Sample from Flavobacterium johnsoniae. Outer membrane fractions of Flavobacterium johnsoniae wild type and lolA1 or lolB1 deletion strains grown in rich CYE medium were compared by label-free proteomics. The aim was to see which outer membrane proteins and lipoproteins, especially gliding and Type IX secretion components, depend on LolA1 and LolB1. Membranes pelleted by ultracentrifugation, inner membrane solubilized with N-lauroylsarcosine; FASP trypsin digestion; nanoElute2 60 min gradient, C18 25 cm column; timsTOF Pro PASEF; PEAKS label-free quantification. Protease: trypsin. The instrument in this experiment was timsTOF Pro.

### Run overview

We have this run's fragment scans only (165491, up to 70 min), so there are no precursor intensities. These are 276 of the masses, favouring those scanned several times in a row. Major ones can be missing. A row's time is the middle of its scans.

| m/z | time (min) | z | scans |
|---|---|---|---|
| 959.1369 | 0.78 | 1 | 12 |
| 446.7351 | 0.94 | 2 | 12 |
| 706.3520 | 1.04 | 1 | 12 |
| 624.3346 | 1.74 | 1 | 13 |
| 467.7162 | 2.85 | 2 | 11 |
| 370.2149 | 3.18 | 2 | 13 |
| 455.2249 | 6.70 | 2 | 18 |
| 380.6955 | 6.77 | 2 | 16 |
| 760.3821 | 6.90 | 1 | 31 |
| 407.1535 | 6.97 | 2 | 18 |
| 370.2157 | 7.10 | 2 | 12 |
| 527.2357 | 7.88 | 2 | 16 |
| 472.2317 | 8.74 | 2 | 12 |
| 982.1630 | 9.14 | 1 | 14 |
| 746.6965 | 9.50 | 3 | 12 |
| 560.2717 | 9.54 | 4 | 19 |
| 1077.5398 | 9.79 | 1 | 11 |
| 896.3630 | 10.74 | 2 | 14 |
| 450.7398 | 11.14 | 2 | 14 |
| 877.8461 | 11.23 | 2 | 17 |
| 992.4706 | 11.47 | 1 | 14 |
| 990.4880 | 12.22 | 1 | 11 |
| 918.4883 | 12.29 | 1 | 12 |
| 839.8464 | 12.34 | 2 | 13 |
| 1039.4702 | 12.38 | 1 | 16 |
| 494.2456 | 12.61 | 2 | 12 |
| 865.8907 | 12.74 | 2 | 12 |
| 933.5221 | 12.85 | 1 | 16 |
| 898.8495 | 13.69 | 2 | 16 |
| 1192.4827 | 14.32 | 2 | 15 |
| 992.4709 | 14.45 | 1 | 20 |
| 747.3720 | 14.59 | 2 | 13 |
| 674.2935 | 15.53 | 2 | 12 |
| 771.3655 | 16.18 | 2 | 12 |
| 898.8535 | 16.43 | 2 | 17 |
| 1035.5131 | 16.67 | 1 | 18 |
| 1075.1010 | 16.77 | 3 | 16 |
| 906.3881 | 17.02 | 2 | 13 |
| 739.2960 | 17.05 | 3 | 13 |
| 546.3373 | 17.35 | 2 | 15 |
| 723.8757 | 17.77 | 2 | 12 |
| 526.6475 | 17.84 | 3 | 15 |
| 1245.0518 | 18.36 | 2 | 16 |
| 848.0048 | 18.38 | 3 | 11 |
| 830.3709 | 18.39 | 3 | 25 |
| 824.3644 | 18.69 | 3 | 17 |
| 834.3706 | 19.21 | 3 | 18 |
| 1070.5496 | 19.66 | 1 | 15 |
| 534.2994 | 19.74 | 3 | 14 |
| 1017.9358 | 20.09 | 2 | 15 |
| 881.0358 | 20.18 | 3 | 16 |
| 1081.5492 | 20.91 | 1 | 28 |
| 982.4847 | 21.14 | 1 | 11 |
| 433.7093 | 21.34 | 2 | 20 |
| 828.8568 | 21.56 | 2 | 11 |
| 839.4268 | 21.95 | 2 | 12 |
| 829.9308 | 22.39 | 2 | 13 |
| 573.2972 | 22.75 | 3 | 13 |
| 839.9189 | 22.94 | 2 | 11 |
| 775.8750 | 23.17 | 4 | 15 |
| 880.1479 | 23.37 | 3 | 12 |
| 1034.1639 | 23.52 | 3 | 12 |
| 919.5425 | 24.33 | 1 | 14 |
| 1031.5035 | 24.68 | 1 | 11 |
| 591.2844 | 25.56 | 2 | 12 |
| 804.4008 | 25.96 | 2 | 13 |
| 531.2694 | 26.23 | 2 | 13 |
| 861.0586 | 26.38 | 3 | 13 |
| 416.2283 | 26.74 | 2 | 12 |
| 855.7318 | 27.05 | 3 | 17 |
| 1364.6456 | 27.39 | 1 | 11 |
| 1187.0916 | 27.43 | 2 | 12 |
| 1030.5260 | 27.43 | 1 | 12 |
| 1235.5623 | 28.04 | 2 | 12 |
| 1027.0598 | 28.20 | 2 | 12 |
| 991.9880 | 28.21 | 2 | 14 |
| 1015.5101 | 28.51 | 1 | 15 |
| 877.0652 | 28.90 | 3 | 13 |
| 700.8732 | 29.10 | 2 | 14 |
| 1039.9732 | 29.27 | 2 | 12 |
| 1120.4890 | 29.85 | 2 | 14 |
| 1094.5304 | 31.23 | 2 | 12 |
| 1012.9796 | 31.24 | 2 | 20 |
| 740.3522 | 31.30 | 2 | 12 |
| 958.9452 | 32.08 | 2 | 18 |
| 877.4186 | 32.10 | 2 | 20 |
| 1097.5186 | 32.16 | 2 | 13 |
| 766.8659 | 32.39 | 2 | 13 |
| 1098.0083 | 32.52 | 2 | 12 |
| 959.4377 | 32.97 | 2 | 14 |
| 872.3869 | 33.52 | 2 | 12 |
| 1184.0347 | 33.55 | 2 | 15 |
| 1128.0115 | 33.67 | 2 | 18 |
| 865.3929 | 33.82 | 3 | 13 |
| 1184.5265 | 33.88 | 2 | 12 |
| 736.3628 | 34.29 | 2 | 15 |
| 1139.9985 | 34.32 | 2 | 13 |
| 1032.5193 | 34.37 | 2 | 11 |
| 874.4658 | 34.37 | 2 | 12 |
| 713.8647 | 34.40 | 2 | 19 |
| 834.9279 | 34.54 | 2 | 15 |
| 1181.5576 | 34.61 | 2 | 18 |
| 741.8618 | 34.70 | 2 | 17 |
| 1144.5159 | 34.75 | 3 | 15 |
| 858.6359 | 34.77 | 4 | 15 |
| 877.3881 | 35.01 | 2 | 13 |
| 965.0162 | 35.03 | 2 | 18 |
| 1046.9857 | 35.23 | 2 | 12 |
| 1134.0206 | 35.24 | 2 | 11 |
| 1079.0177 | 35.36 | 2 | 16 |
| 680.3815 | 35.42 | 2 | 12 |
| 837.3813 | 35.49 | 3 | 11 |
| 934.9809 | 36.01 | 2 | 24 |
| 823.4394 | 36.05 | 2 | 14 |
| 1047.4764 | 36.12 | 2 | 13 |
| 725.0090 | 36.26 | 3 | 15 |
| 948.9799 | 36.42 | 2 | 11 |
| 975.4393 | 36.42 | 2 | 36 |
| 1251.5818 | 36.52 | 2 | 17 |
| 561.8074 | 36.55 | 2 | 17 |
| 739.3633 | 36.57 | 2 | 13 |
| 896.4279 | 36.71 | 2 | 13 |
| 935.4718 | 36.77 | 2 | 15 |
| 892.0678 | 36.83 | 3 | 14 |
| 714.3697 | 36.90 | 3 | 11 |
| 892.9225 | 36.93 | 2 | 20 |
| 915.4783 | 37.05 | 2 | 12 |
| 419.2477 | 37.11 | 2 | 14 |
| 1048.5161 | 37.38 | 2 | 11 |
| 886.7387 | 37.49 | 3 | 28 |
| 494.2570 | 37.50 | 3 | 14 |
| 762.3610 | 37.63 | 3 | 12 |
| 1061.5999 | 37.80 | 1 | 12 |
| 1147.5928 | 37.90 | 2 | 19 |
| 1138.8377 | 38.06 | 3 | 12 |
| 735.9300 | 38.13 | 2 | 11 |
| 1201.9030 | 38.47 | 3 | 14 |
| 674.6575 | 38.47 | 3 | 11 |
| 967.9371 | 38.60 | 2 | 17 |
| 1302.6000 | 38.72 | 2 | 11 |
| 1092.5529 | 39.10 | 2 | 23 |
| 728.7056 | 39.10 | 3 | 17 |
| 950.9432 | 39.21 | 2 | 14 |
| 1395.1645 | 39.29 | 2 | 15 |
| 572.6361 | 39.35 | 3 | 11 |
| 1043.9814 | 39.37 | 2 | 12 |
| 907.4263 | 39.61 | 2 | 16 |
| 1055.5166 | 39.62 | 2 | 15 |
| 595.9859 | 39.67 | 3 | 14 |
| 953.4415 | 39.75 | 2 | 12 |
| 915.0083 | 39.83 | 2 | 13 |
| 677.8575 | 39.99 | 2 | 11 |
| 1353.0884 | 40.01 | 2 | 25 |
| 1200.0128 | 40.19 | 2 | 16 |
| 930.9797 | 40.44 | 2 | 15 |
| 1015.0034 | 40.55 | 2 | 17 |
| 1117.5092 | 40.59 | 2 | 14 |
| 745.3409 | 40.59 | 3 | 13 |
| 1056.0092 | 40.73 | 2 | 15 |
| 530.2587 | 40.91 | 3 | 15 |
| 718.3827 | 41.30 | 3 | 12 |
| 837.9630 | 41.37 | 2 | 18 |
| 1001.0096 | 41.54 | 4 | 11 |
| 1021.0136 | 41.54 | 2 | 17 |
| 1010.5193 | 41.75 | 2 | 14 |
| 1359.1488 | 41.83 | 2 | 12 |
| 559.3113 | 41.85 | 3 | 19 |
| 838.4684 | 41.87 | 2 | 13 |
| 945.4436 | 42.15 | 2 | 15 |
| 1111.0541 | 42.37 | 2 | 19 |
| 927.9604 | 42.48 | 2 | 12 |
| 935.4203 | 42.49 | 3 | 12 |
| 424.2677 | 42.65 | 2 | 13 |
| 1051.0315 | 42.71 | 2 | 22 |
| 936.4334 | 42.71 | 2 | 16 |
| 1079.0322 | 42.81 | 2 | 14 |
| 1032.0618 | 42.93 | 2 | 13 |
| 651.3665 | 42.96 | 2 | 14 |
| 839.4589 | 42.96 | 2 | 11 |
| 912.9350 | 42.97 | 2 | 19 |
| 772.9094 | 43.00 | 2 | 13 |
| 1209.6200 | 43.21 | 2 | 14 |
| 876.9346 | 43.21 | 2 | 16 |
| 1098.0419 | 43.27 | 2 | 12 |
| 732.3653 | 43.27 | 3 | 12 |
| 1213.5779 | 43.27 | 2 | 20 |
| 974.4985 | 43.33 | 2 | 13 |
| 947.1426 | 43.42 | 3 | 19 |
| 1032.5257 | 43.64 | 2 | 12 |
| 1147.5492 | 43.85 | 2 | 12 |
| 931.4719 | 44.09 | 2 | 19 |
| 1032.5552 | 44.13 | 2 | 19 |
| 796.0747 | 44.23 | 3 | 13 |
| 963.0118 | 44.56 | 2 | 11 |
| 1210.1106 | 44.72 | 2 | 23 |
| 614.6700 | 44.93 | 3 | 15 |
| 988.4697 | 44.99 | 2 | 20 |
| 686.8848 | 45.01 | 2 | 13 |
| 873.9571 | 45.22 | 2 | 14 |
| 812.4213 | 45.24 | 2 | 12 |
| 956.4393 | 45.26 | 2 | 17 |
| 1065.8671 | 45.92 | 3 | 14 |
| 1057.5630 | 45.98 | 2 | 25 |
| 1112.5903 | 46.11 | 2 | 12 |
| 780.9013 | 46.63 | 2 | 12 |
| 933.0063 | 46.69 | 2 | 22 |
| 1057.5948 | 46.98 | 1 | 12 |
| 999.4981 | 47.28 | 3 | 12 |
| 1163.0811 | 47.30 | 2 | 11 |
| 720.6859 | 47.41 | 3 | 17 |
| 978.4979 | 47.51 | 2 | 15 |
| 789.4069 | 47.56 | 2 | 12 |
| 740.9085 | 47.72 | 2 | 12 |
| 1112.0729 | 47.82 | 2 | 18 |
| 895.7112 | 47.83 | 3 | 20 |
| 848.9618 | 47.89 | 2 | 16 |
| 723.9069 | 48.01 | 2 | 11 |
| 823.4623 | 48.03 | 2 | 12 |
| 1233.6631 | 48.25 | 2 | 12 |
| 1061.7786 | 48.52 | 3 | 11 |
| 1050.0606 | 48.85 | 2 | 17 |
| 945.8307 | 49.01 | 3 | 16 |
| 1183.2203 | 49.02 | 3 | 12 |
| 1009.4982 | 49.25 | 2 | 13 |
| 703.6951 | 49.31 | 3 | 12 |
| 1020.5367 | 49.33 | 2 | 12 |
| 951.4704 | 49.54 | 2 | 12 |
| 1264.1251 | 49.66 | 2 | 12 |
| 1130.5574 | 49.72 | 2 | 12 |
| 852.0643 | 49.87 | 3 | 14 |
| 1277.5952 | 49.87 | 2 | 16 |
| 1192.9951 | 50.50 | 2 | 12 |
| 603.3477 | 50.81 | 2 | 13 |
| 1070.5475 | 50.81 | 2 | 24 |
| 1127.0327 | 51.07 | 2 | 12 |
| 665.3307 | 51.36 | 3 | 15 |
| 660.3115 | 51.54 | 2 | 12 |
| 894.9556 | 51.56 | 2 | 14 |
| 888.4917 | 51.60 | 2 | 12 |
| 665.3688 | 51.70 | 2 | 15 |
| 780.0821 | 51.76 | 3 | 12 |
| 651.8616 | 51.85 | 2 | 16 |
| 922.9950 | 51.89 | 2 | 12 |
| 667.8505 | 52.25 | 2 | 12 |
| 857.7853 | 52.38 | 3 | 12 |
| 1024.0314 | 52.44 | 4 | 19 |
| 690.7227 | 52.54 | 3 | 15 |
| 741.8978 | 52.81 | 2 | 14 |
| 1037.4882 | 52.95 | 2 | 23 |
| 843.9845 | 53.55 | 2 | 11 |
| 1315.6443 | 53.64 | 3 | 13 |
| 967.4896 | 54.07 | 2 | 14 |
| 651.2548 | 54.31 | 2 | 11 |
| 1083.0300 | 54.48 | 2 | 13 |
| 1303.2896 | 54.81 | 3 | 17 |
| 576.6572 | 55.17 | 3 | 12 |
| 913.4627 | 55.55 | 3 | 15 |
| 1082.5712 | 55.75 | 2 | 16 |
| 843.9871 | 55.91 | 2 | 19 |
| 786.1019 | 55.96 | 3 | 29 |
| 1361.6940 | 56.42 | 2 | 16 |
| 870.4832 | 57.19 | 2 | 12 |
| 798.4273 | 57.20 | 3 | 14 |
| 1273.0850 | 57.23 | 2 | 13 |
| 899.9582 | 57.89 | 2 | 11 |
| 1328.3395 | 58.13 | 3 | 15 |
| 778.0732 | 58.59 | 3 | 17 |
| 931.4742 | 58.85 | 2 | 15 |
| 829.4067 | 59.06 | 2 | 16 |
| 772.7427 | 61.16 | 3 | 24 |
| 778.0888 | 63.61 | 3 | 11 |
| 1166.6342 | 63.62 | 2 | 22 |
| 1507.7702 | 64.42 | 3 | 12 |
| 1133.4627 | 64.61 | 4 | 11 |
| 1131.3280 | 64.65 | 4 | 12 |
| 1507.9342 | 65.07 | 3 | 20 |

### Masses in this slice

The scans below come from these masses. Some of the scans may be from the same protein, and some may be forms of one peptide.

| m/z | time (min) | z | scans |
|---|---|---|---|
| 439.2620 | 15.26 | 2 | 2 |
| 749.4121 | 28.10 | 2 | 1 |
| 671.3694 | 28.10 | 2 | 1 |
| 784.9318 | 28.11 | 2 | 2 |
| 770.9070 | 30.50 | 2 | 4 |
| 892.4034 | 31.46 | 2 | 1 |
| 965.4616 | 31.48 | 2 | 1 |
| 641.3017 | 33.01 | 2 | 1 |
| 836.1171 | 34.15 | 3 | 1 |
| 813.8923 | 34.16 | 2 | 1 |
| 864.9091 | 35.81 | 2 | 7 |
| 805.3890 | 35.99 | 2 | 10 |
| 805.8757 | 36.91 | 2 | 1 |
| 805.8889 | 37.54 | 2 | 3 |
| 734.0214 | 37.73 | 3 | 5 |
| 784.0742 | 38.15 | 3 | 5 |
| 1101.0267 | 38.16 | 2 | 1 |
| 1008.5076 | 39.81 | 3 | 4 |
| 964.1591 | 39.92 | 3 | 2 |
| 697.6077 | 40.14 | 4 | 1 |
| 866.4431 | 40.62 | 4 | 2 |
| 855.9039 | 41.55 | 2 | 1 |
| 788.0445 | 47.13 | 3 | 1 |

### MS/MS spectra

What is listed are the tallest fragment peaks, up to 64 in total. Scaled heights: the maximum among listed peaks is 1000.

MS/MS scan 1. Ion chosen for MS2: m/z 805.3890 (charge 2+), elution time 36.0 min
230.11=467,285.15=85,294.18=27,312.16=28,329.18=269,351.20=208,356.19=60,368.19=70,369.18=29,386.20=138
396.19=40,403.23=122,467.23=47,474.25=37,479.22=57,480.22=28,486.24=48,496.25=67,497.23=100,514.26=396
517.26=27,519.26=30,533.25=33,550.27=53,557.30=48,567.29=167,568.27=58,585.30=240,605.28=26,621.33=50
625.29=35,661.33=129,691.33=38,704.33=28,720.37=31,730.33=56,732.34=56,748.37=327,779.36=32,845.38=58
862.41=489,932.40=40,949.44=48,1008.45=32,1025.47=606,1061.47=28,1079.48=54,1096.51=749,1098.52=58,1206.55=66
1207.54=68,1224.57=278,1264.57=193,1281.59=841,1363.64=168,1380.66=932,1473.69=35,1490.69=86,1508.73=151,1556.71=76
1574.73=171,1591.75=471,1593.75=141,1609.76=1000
Top hit: TQVGQAYNSFYGFK [firm]
Ion assignments: 230.11: b2; 285.15: int(QVG); 294.18: y2; 312.16: b3-NH3; 329.18: b3; 351.20: y3; 356.19: int(VGQA); 368.19: b4-H2O; 369.18: b4-NH3; 386.20: b4; 496.25: b5-H2O; 497.23: b5-NH3; 514.26: b5; 557.30: a6; 567.29: b6-H2O; 568.27: b6-NH3; 585.30: b6; 661.33: y5; 720.37: a7; 748.37: b7; 845.38: b8-NH3; 862.41: b8; 949.44: b9; 1008.45: y8-NH3; 1025.47: y8; 1079.48: b10-NH3; 1096.51: b10; 1206.55: y10-H2O; 1207.54: y10-NH3; 1224.57: y10; 1264.57: y11-NH3; 1281.59: y11; 1363.64: y12-NH3; 1380.66: y12; 1490.69: y13-H2O; 1508.73: y13; 1609.76: precursor

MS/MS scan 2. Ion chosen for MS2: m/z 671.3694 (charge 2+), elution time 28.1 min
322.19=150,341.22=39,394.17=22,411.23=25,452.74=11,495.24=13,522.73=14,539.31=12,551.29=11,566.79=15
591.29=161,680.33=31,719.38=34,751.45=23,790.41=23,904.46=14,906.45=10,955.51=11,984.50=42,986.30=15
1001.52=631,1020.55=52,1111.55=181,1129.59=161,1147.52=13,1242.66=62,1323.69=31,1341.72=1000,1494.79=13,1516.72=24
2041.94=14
Top hit: VIQPNAKPGDFR [firm]
Ion assignments: 322.19: y2; 341.22: b3; 411.23: int(PNAK); 452.74: y8^2+; 591.29: y5; 719.38: y6; 751.45: b7; 904.46: y8; 1001.52: y9; 1020.55: b10; 1242.66: y11; 1341.72: precursor

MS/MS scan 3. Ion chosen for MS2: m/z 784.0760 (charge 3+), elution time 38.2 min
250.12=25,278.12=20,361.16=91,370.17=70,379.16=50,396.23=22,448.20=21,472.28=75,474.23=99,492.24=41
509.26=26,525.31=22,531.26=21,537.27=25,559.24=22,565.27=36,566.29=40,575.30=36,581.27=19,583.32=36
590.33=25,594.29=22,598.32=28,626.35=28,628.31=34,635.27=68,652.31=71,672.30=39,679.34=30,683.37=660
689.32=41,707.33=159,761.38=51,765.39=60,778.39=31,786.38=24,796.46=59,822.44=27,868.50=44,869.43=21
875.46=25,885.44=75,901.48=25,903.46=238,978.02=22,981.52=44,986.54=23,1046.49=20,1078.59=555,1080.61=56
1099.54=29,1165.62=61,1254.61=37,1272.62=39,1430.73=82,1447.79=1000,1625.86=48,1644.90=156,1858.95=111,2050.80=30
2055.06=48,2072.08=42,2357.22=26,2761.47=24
Top hit: NYTIGGTPVPGQSPNAIPNPDLK [firm]
Ion assignments: 250.12: a2; 278.12: b2; 361.16: b3-H2O; 370.17: int(PGQS); 379.16: b3; 472.28: y4; 474.23: b4-H2O; 492.24: b4; 531.26: b5-H2O; 566.29: int(PVPGQS); 581.27: int(PGQSPN); 583.32: y11^2+; 679.34: a7; 683.37: y6; 689.32: b7-H2O; 707.33: b7; 765.39: y15-NH3^2+; 778.39: precursor-NH3^3+; 786.38: b8-H2O; 796.46: y7; 822.44: y16^2+; 875.46: a9; 885.44: b9-H2O; 901.48: y18^2+; 903.46: b9; 978.02: y20-NH3^2+; 981.52: y9; 986.54: y20^2+; 1078.59: y10; 1165.62: y11; 1254.61: b13-H2O; 1272.62: b13; 1430.73: y14-NH3; 1625.86: y16-H2O; 1858.95: y19; 2055.06: y21-H2O

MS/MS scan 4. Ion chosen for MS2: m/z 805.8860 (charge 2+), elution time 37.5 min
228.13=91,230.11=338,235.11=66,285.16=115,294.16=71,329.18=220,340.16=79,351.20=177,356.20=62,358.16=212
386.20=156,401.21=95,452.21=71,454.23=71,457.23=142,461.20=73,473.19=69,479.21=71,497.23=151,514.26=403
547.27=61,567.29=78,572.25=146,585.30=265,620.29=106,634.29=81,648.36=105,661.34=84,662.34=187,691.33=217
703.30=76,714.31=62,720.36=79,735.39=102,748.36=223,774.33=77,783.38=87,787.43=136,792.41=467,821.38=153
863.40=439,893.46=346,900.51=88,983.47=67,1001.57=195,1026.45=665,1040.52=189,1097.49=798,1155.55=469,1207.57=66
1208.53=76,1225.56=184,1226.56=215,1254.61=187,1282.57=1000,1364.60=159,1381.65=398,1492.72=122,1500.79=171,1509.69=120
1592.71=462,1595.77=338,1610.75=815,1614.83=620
Compared with scan 1, the neutral mass is about 0.99 Da heavier. Recurring here: that scan's b2, b3, b4, b5, b6, b7, y3 and y5. Shifted by that mass: that scan's b8 to 863.40, b10 to 1097.49, y8 to 1026.45, y10 to 1225.56, y11 to 1282.57.
Top hit: TQVGQAYN(deam)SFYGFK [firm]
Ion assignments: 228.13: int(QV); 230.11: b2; 235.11: int(AY); 329.18: b3; 351.20: y3; 356.20: int(VGQA); 386.20: b4; 497.23: b5-NH3; 514.26: b5; 567.29: b6-H2O; 585.30: b6; 661.34: y5; 691.33: y12^2+; 748.36: b7; 863.40: b8; 1026.45: y8; 1097.49: b10; 1208.53: y10-NH3; 1225.56: y10; 1282.57: y11; 1364.60: y12-NH3; 1381.65: y12; 1509.69: y13; 1610.75: precursor

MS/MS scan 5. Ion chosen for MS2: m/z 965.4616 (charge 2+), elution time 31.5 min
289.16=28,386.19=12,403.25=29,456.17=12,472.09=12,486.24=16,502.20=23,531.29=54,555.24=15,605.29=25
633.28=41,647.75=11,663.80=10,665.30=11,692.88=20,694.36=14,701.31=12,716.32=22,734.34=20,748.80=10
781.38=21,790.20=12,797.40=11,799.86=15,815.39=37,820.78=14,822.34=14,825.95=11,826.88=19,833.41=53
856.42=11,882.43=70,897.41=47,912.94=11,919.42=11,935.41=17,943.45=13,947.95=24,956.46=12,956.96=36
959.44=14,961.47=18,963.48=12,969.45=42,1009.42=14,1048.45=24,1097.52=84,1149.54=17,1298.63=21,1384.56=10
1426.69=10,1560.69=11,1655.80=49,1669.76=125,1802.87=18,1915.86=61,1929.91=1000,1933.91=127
Top hit: FIAGDETVQSTSYEINR [firm]
Ion assignments: 289.16: y2; 531.29: y4; 605.29: a6; 633.28: b6; 694.36: y5; 716.32: b7-H2O; 734.34: b7; 781.38: y6; 799.86: y14^2+; 815.39: b8-H2O; 826.88: y15-NH3^2+; 833.41: b8; 882.43: y7; 943.45: b9-H2O; 956.46: precursor-H2O^2+; 956.96: precursor-NH3^2+; 961.47: b9; 969.45: y8; 1097.52: y9; 1149.54: b11; 1426.69: y12; 1669.76: y15; 1929.91: precursor

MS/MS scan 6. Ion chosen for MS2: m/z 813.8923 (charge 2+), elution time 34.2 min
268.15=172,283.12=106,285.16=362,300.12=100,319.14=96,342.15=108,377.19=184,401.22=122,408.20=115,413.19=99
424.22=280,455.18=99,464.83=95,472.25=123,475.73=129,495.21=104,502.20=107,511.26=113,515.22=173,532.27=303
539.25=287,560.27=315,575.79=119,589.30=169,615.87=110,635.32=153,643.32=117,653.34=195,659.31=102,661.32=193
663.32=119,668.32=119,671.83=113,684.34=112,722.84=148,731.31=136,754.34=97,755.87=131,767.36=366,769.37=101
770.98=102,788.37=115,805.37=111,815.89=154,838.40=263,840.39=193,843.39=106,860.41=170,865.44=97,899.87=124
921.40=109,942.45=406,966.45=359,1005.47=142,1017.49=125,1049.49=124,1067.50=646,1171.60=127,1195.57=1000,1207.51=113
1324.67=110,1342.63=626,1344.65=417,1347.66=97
Top hit: NGIFQTQADIDNYK [firm]
Ion assignments: 285.16: b3; 424.22: y3; 539.25: y4; 560.27: b5; 643.32: b6-H2O; 661.32: b6; 663.32: y11-NH3^2+; 767.36: y6; 805.37: precursor-NH3^2+; 838.40: y7; 843.39: b8-NH3; 966.45: y8; 1049.49: y9-H2O; 1067.50: y9; 1195.57: y10; 1342.63: y11

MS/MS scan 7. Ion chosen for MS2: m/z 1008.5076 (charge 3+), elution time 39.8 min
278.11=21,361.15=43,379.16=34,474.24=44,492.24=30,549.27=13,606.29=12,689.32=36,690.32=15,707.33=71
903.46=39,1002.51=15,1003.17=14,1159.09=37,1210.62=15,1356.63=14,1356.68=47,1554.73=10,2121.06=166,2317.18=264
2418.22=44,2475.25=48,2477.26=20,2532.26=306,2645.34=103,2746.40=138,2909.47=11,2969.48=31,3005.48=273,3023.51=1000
Compared with scan 3, the neutral mass is about 673.29 Da heavier. Shared peaks include that scan's b2, b3, b4, b7 and b9. Moved by the same mass, divided by the ion's charge: that scan's y6 to 1356.68 (y11 here), y16^2+ to 1159.09 (y21^2+ here), y19 to 2532.26 (y24 here).
Top hit: NYTIGGTPVPGQSPNAIPNPDLKWEETK [good]
Ion assignments: 278.11: b2; 361.15: b3-H2O; 379.16: b3; 474.24: b4-H2O; 492.24: b4; 549.27: b5; 606.29: b6; 689.32: b7-H2O; 690.32: b7-NH3; 707.33: b7; 903.46: b9; 1002.51: precursor-H2O^3+; 1159.09: y21^2+; 1356.68: y11; 2121.06: y19; 2317.18: y21; 2418.22: y22; 2475.25: y23; 2532.26: y24; 2645.34: y25; 2746.40: y26; 2909.47: y27; 3023.51: precursor

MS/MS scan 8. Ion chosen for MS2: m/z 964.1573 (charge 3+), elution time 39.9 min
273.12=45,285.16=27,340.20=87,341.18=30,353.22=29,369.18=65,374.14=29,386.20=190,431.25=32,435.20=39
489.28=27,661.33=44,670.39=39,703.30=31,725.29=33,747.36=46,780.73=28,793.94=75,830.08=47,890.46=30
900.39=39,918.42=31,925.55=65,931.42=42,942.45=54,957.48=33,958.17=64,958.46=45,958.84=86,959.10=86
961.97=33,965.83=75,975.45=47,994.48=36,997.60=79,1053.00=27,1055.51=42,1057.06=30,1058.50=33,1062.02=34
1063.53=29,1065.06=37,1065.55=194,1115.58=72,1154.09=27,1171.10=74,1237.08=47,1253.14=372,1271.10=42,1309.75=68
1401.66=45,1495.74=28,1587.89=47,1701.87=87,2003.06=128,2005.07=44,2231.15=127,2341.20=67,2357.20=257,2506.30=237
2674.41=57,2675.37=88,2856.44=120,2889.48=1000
Top hit: TNGIFQTQADIDNYKNAAGVVIQPNAK [good]
Ion assignments: 273.12: b3; 369.18: b4-NH3; 386.20: b4; 661.33: b6; 670.39: y6; 793.94: y15^2+; 925.55: y9; 958.17: precursor-H2O^3+; 1053.00: b20-NH3^2+; 1058.50: b10-H2O; 1065.06: y20^2+; 1115.58: y21^2+; 1171.10: y22-NH3^2+; 1253.14: y23^2+; 1309.75: y13; 1701.87: y16; 2341.20: y22-NH3; 2675.37: y25

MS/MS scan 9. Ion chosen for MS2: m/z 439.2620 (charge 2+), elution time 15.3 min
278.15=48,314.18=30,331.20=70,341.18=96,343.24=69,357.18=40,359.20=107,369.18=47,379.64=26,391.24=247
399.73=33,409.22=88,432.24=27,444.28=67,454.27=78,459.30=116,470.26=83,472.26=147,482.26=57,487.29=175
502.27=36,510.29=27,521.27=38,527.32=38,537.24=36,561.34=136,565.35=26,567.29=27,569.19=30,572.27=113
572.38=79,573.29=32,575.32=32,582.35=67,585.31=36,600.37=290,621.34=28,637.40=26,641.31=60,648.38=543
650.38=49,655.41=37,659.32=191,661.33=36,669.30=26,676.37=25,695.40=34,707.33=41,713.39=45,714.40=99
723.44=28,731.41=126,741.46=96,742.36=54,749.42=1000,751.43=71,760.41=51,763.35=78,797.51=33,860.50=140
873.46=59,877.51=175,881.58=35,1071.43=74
Top hit: KTSGILMK [firm]
Ion assignments: 278.15: y2; 357.18: b4-NH3; 359.20: int(TSGI); 391.24: y3; 470.26: b5-NH3; 487.29: b5; 561.34: y5; 572.38: a6; 600.37: b6; 648.38: y6; 713.39: b7-H2O; 731.41: b7; 749.42: y7; 877.51: precursor

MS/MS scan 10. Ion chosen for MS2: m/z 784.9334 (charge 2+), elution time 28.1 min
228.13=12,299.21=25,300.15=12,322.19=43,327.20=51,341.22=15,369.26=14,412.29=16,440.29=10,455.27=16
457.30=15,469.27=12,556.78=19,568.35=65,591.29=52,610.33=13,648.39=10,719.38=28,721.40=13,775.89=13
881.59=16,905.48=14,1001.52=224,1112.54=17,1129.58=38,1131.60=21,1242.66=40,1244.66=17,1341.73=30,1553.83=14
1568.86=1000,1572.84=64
Relative to scan 2, the neutral mass is about 227.13 Da heavier. Shared peaks include scan 2's y2, y5, y6, y9 and y11. Moved by the same mass: scan 2's b3 to 568.35 (b6 here).
Top hit: AGVVIQPNAKPGDFR [firm]
Ion assignments: 228.13: b3; 299.21: a4; 322.19: y2; 327.20: b4; 341.22: int(VIQ); 412.29: a5; 440.29: b5; 556.78: y10-NH3^2+; 568.35: b6; 591.29: y5; 719.38: y6; 1001.52: y9; 1112.54: y10-NH3; 1129.58: y10; 1242.66: y11; 1341.73: y12; 1568.86: precursor

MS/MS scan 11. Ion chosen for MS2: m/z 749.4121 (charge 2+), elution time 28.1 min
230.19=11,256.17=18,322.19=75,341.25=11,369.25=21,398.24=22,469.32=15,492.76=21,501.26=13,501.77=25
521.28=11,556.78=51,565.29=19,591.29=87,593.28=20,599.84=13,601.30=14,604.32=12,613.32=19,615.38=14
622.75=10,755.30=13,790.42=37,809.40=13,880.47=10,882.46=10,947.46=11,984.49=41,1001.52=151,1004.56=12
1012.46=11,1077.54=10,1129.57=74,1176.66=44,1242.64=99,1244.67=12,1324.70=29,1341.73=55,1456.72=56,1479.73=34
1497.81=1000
Against scan 10, this peptide measures about 71.04 Da lighter. Shared peaks include that scan's y2, y5, y9, y10, y11 and y12. Shifted by that mass: scan 10's b4 to 256.17 (b3 here), b5 to 369.25 (b4 here).
Top hit: GVVIQPNAKPGDFR [firm]
Ion assignments: 256.17: b3; 322.19: y2; 369.25: b4; 501.26: y9^2+; 556.78: y10-NH3^2+; 565.29: y10^2+; 591.29: y5; 613.32: y11-NH3^2+; 790.42: y7; 984.49: y9-NH3; 1001.52: y9; 1129.57: y10; 1176.66: b12; 1242.64: y11; 1324.70: y12-NH3; 1341.73: y12; 1497.81: precursor

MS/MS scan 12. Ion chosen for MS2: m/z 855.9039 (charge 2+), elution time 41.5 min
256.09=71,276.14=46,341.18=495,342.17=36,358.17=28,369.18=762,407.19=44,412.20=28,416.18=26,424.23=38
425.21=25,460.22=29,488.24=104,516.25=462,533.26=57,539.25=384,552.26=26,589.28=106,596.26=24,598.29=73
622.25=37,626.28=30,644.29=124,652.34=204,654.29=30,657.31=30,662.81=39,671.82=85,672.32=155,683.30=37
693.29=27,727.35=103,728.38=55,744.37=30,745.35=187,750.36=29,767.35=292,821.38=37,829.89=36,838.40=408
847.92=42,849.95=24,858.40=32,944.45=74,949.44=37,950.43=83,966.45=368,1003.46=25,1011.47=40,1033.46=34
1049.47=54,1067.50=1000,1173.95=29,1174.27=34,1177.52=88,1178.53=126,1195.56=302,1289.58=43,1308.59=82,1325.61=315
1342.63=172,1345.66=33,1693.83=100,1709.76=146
Against scan 6, this peptide measures about 84.02 Da heavier. Shared peaks include that scan's y3, y4, y6, y7, y8, y9, y10 and y11. Shifted by that mass: that scan's b3 to 369.18 (b4 here), b6 to 745.35 (b7 here).
Top hit: TN(-nh3)GIFQTQADIDNYK [fair]
Ion assignments: 256.09: b3; 276.14: int(FQ); 341.18: a4; 369.18: b4; 407.19: y3-NH3; 416.18: int(TQAD); 424.23: y3; 516.25: b5; 539.25: y4; 589.28: y10-H2O^2+; 598.29: y10^2+; 626.28: b6-H2O; 652.34: y5; 662.81: y11-H2O^2+; 671.82: y11^2+; 727.35: b7-H2O; 745.35: b7; 767.35: y6; 821.38: y7-NH3; 838.40: y7; 944.45: b9; 949.44: y8-NH3; 966.45: y8; 1067.50: y9; 1178.53: y10-NH3; 1195.56: y10; 1325.61: y11-NH3; 1342.63: y11

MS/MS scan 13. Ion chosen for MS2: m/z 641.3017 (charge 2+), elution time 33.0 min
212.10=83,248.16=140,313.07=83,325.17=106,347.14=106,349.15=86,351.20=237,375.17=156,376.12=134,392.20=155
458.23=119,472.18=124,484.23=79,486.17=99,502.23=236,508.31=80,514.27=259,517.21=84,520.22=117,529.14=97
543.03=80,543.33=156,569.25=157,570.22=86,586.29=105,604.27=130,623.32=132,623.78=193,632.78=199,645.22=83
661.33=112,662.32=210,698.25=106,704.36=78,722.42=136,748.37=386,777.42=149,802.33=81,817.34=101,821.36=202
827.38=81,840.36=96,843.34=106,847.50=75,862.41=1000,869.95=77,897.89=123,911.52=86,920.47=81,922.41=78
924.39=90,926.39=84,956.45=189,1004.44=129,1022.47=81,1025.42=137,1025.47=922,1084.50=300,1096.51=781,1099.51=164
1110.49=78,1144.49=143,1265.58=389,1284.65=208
Top hit: GQAYNSFYGFK [firm]
Ion assignments: 349.15: int(AYN); 351.20: y3; 514.27: y4; 517.21: b5-NH3; 632.78: precursor-NH3^2+; 748.37: y6; 862.41: y7; 1025.47: y8; 1096.51: y9

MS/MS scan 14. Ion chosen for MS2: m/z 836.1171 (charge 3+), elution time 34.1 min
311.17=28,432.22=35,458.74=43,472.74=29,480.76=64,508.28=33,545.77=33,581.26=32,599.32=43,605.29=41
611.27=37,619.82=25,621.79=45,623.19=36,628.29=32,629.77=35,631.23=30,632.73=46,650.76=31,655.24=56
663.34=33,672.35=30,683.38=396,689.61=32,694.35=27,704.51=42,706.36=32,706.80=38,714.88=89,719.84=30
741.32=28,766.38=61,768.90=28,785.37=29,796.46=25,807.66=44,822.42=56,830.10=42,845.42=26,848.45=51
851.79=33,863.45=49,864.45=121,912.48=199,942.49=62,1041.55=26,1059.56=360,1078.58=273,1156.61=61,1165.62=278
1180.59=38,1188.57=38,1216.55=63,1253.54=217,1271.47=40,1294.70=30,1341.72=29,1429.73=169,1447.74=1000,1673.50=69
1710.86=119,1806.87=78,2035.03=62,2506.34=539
Against scan 3, this peptide measures about 156.12 Da heavier. Recurring here: that scan's y6, y7, y10 and y11. Moved by the same mass: scan 3's b7 to 863.45 (b8 here), b9 to 1059.56 (b10 here).
Top hit: RNYTIGGTPVPGQSPNAIPNPDLK [good]
Ion assignments: 432.22: b8^2+; 480.76: b9^2+; 683.38: y6; 706.36: b14-NH3^2+; 714.88: b14^2+; 796.46: y7; 830.10: precursor-H2O^3+; 845.42: b8-H2O; 863.45: b8; 864.45: y17-NH3^2+; 912.48: b18^2+; 942.49: b9-H2O; 1041.55: b10-H2O; 1059.56: b10; 1078.58: y10; 1156.61: b11; 1165.62: y11; 1180.59: b23^2+; 1341.72: b13; 1429.73: y14-H2O; 1447.74: y14; 1710.86: b17; 2035.03: b20

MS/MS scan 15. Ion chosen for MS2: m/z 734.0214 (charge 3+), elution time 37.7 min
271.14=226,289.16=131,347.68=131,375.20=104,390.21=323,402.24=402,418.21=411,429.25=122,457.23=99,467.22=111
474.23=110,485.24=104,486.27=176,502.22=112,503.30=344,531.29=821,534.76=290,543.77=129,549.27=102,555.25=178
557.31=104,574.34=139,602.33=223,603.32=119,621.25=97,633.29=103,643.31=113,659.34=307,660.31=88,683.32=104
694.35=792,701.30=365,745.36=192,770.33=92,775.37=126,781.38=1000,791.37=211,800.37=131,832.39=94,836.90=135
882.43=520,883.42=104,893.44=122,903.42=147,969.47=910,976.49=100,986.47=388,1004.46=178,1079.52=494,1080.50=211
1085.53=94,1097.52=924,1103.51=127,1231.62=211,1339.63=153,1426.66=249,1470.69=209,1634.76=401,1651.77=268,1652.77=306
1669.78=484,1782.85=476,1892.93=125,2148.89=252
Compared with scan 5, the neutral mass is about 270.13 Da heavier. Shared peaks include scan 5's y2, y5, y6, y7, y8 and y9. Moved by the same mass: that scan's b6 to 903.42 (b9 here), b7 to 1004.46 (b10 here).
Top hit: GVNFIAGDETVQSTSYEINR [firm]
Ion assignments: 271.14: b3; 289.16: y2; 347.68: y5^2+; 375.20: int(NFI); 390.21: a4; 402.24: y3; 418.21: b4; 485.24: y8^2+; 503.30: a5; 531.29: b5; 549.27: y9^2+; 602.33: b6; 694.35: y5; 781.38: y6; 882.43: y7; 883.42: y16-NH3^2+; 903.42: b9; 969.47: y8; 986.47: b10-H2O; 1004.46: b10; 1079.52: y9-H2O; 1080.50: y9-NH3; 1085.53: b11-H2O; 1097.52: y9; 1426.66: y12; 1651.77: b16-H2O; 1652.77: b16-NH3; 1669.78: b16; 1782.85: y16

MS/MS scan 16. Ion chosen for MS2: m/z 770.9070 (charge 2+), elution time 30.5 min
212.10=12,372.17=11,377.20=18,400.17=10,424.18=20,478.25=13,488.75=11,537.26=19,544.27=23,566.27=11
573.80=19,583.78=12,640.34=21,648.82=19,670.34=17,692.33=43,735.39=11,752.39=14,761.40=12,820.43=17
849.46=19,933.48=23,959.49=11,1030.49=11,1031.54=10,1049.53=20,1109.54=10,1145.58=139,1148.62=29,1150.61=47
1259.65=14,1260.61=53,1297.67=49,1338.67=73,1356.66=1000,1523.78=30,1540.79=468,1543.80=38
Top hit: AIPNPDLKWEETK [firm]
Ion assignments: 212.10: int(PN); 377.20: y3; 424.18: int(PNPD); 537.26: int(PNPDL); 573.80: b10-H2O^2+; 640.34: int(PDLKW); 670.34: y11-NH3^2+; 692.33: y5; 735.39: y12^2+; 820.43: y6; 1145.58: y9; 1259.65: y10; 1338.67: y11-H2O; 1356.66: y11; 1540.79: precursor

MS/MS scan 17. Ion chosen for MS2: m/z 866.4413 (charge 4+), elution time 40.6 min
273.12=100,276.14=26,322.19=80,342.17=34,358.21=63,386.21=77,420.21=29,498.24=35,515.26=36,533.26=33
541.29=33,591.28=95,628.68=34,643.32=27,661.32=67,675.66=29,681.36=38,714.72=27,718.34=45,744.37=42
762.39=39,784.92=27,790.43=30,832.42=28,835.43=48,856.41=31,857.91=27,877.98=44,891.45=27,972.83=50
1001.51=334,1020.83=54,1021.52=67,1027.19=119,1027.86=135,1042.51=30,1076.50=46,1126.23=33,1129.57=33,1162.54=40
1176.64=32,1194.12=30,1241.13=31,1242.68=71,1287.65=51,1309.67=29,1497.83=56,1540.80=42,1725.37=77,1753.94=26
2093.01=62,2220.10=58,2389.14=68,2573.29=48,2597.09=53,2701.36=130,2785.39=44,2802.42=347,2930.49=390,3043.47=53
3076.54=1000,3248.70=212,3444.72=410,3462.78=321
Compared with scan 8, the neutral mass is about 572.29 Da heavier. The peaks in common include scan 8's b3, b4 and b6. Shifted by that mass: scan 8's y6 to 1242.68 (y11 here), y9 to 1497.83 (y14 here).
Top hit: TNGIFQTQADIDNYKNAAGVVIQPNAKPGDFR [firm]
Ion assignments: 273.12: b3; 322.19: y2; 358.21: a4; 386.21: b4; 515.26: b5-H2O; 533.26: b5; 591.28: y5; 643.32: b6-H2O; 661.32: b6; 744.37: b7-H2O; 762.39: b7; 784.92: y15^2+; 790.43: y7; 1001.51: y9; 1076.50: b10; 1129.57: y10; 1194.12: y22^2+; 1242.68: y11; 1497.83: y14; 1753.94: y17; 2573.29: y24; 2701.36: y25; 2785.39: y26-NH3; 2802.42: y26; 2930.49: y27

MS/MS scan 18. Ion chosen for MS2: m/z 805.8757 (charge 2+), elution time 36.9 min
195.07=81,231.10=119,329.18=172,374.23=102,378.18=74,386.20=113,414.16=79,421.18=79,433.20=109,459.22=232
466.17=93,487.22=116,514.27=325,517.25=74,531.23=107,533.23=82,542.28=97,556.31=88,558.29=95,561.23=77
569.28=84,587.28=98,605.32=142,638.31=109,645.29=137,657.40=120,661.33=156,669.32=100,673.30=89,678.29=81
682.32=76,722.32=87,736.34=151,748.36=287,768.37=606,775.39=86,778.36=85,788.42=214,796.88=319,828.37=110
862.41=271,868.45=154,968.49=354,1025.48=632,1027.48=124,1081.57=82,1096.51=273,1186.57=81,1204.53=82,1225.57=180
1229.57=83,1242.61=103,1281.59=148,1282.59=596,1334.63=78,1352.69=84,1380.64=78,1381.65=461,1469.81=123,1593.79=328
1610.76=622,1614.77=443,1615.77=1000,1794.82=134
The same precursor as scan 4. A modification may sit on another residue here, which would move the fragments between the two sites. Shared peaks include scan 4's b3, b4, y5, y10, y11 and y12.
Top hit: TQVGQ(deam)AYNSFYGFK [firm]
Ion assignments: 329.18: b3; 386.20: b4; 514.27: y4; 661.33: y5; 682.32: y12-H2O^2+; 748.36: y6; 796.88: precursor-H2O^2+; 862.41: y7; 1025.48: y8; 1096.51: y9; 1225.57: y10; 1282.59: y11; 1381.65: y12; 1610.76: precursor

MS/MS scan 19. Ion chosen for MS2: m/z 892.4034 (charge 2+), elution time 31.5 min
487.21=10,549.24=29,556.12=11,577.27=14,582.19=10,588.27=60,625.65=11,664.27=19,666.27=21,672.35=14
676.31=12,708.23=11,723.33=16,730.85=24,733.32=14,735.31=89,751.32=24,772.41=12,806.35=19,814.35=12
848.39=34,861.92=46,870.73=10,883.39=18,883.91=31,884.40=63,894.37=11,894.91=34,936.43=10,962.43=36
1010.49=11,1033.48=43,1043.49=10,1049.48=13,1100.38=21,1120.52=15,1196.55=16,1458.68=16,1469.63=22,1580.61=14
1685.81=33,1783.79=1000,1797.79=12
Top hit: VGASGDTYANLADMENR [firm]
Ion assignments: 487.21: b6; 549.24: y4; 588.27: b7; 664.27: y5; 723.33: a8; 733.32: b8-H2O; 735.31: y6; 751.32: b8; 814.35: y15^2+; 848.39: y7; 883.39: precursor-H2O^2+; 962.43: y8; 1033.48: y9; 1049.48: b11; 1120.52: b12; 1196.55: y10; 1469.63: y13; 1783.79: precursor

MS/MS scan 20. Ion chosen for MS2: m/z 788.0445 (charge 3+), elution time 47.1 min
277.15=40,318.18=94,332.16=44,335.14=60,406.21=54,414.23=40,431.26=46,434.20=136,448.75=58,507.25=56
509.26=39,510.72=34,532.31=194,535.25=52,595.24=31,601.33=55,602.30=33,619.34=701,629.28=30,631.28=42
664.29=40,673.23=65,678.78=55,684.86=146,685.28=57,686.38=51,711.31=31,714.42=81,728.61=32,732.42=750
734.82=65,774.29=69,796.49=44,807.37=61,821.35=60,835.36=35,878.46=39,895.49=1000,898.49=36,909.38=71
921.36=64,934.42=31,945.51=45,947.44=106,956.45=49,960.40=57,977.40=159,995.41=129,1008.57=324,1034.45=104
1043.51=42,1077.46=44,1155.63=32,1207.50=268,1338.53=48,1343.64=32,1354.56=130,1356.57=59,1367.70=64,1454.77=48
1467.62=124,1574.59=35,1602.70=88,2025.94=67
Top hit: GGYGVTGNDSSPDFLYLSTIGNK [firm]
Ion assignments: 277.15: int(LY); 318.18: y3; 335.14: b4; 406.21: a5; 414.23: y4-NH3; 431.26: y4; 434.20: b5; 532.31: y5; 535.25: b6; 601.33: y6-H2O; 602.30: y6-NH3; 619.34: y6; 714.42: y7-H2O; 732.42: y7; 821.35: b9; 878.46: y8-NH3; 895.49: y8; 956.45: y18-NH3^2+; 977.40: b11-H2O; 995.41: b11; 1008.57: y9; 1155.63: y10; 1207.50: b13; 1354.56: b14; 1367.70: y12; 1454.77: y13; 1467.62: b15

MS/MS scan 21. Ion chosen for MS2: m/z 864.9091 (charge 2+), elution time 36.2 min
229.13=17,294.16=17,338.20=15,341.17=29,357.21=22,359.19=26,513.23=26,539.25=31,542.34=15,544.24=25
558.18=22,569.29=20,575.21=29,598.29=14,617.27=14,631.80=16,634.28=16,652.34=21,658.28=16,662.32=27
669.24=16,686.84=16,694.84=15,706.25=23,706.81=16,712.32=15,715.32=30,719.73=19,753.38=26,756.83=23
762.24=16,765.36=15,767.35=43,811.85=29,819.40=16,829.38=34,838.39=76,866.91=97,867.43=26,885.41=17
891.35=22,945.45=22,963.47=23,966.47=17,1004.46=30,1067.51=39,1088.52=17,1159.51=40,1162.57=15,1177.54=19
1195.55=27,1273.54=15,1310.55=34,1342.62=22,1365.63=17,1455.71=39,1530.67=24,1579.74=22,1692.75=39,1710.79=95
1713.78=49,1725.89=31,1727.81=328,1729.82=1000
Compared with scan 6, this peptide measures about 102.03 Da heavier. The peaks in common include scan 6's y4, y6, y7, y8, y9, y10 and y11. Moved by the same mass: that scan's b5 to 662.32 (b6 here).
Top hit: TN(deam)GIFQTQADIDNYK [good]
Ion assignments: 539.25: y4; 598.29: y10^2+; 652.34: y5; 662.32: b6; 767.35: y6; 838.39: y7; 945.45: b9-NH3; 966.47: y8; 1067.51: y9; 1177.54: y10-H2O; 1195.55: y10; 1342.62: y11; 1455.71: y12

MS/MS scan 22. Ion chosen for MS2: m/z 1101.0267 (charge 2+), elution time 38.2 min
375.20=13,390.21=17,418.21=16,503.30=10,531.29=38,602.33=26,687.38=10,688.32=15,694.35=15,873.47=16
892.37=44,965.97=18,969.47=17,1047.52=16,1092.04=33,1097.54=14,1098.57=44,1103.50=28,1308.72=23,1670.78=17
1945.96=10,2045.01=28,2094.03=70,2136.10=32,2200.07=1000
Top hit: GVNFIAGDETVQSTSYEINR with an M+1 precursor [tentative] or GVNFIAGDETVQ(deam)STSYEINR [speculative]
The extra dalton could be deamidation or an isotope peak.
Ion assignments, taking the likeliest candidate: 390.21: a4; 418.21: b4; 503.30: a5; 531.29: b5; 602.33: b6; 694.35: y5; 969.47: y8; 1097.54: y9; 2200.07: precursor

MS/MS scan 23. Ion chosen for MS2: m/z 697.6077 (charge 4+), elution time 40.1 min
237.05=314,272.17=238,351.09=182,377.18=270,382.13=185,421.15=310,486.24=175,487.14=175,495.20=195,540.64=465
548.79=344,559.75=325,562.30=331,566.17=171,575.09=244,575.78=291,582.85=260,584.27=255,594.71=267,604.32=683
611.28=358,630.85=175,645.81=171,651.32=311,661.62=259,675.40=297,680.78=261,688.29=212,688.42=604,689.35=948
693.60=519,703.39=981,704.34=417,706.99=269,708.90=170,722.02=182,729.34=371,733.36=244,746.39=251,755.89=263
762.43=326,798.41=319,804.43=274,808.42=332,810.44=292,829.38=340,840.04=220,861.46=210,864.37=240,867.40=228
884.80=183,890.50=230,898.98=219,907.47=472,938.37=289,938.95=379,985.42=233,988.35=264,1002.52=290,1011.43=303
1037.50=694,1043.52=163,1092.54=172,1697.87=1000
Top hit: IRGGYGVTGNDSSPDFLYLSTIGNKR [good]
Ion assignments: 377.18: int(GYGV); 582.85: y10^2+; 604.32: b6; 688.42: y6; 703.39: b7; 762.43: y13^2+; 804.43: b8; 861.46: b9; 1092.54: y20^2+; 1697.87: y15

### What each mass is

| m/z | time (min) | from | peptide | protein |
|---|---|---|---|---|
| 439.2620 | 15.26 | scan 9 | KTSGILMK | TonB-linked outer membrane protein, SusC/RagA family (A0A1M5GE35) |
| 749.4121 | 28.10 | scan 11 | GVVIQPNAKPGDFR | TonB-linked outer membrane protein, SusC/RagA family (A0A1M5GE35) |
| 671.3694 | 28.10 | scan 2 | VIQPNAKPGDFR | TonB-linked outer membrane protein, SusC/RagA family (A0A1M5GE35) |
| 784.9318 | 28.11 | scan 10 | AGVVIQPNAKPGDFR | TonB-linked outer membrane protein, SusC/RagA family (A0A1M5GE35) |
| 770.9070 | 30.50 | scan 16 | AIPNPDLKWEETK | TonB-linked outer membrane protein, SusC/RagA family (A0A1M5GE35) |
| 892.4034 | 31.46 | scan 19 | VGASGDTYANLADMENR | TonB-linked outer membrane protein, SusC/RagA family (A0A1M5GE35) |
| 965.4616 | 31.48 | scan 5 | FIAGDETVQSTSYEINR | TonB-linked outer membrane protein, SusC/RagA family (A0A1M5GE35) |
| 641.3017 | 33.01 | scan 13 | GQAYNSFYGFK | TonB-linked outer membrane protein, SusC/RagA family (A0A1M5GE35) |
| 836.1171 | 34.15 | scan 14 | RNYTIGGTPVPGQSPNAIPNPDLK | TonB-linked outer membrane protein, SusC/RagA family (A0A1M5GE35) |
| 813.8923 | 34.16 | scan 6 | NGIFQTQADIDNYK | TonB-linked outer membrane protein, SusC/RagA family (A0A1M5GE35) |
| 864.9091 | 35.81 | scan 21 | TN(deam)GIFQTQADIDNYK | TonB-linked outer membrane protein, SusC/RagA family (A0A1M5GE35) |
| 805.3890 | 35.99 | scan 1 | TQVGQAYNSFYGFK | TonB-linked outer membrane protein, SusC/RagA family (A0A1M5GE35) |
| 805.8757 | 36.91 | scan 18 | TQVGQ(deam)AYNSFYGFK | TonB-linked outer membrane protein, SusC/RagA family (A0A1M5GE35) |
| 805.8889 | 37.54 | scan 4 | TQVGQAYN(deam)SFYGFK | TonB-linked outer membrane protein, SusC/RagA family (A0A1M5GE35) |
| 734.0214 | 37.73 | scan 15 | GVNFIAGDETVQSTSYEINR | TonB-linked outer membrane protein, SusC/RagA family (A0A1M5GE35) |
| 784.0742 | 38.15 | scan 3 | NYTIGGTPVPGQSPNAIPNPDLK | TonB-linked outer membrane protein, SusC/RagA family (A0A1M5GE35) |
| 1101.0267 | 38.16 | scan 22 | GVNFIAGDETVQSTSYEINR with an M+1 precursor (uncertain) | TonB-linked outer membrane protein, SusC/RagA family (A0A1M5GE35), if the peptide is right |
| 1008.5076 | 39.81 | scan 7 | NYTIGGTPVPGQSPNAIPNPDLKWEETK | TonB-linked outer membrane protein, SusC/RagA family (A0A1M5GE35) |
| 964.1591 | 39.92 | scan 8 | TNGIFQTQADIDNYKNAAGVVIQPNAK | TonB-linked outer membrane protein, SusC/RagA family (A0A1M5GE35) |
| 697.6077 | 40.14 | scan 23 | IRGGYGVTGNDSSPDFLYLSTIGNKR | TonB-linked outer membrane protein, SusC/RagA family (A0A1M5GE35) |
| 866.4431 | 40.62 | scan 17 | TNGIFQTQADIDNYKNAAGVVIQPNAKPGDFR | TonB-linked outer membrane protein, SusC/RagA family (A0A1M5GE35) |
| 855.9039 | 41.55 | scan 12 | TN(-nh3)GIFQTQADIDNYK (uncertain) | TonB-linked outer membrane protein, SusC/RagA family (A0A1M5GE35), if the peptide is right |
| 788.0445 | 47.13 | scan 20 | GGYGVTGNDSSPDFLYLSTIGNK | TonB-linked outer membrane protein, SusC/RagA family (A0A1M5GE35) |

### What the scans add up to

- Scans 1, 2, 3, 4, 5, 6, 7, 8, 9, 10, 11, 13, 14, 15, 16, 17, 18, 19, 20, 21 and 23: 19 peptides of TonB-linked outer membrane protein, SusC/RagA family (SAMN05444388_101374, A0A1M5GE35). These scans cover residues 653-706, 730-737, 744-760 and 796-861 of its 1049 residues. Scans 12 and 22 may belong here too.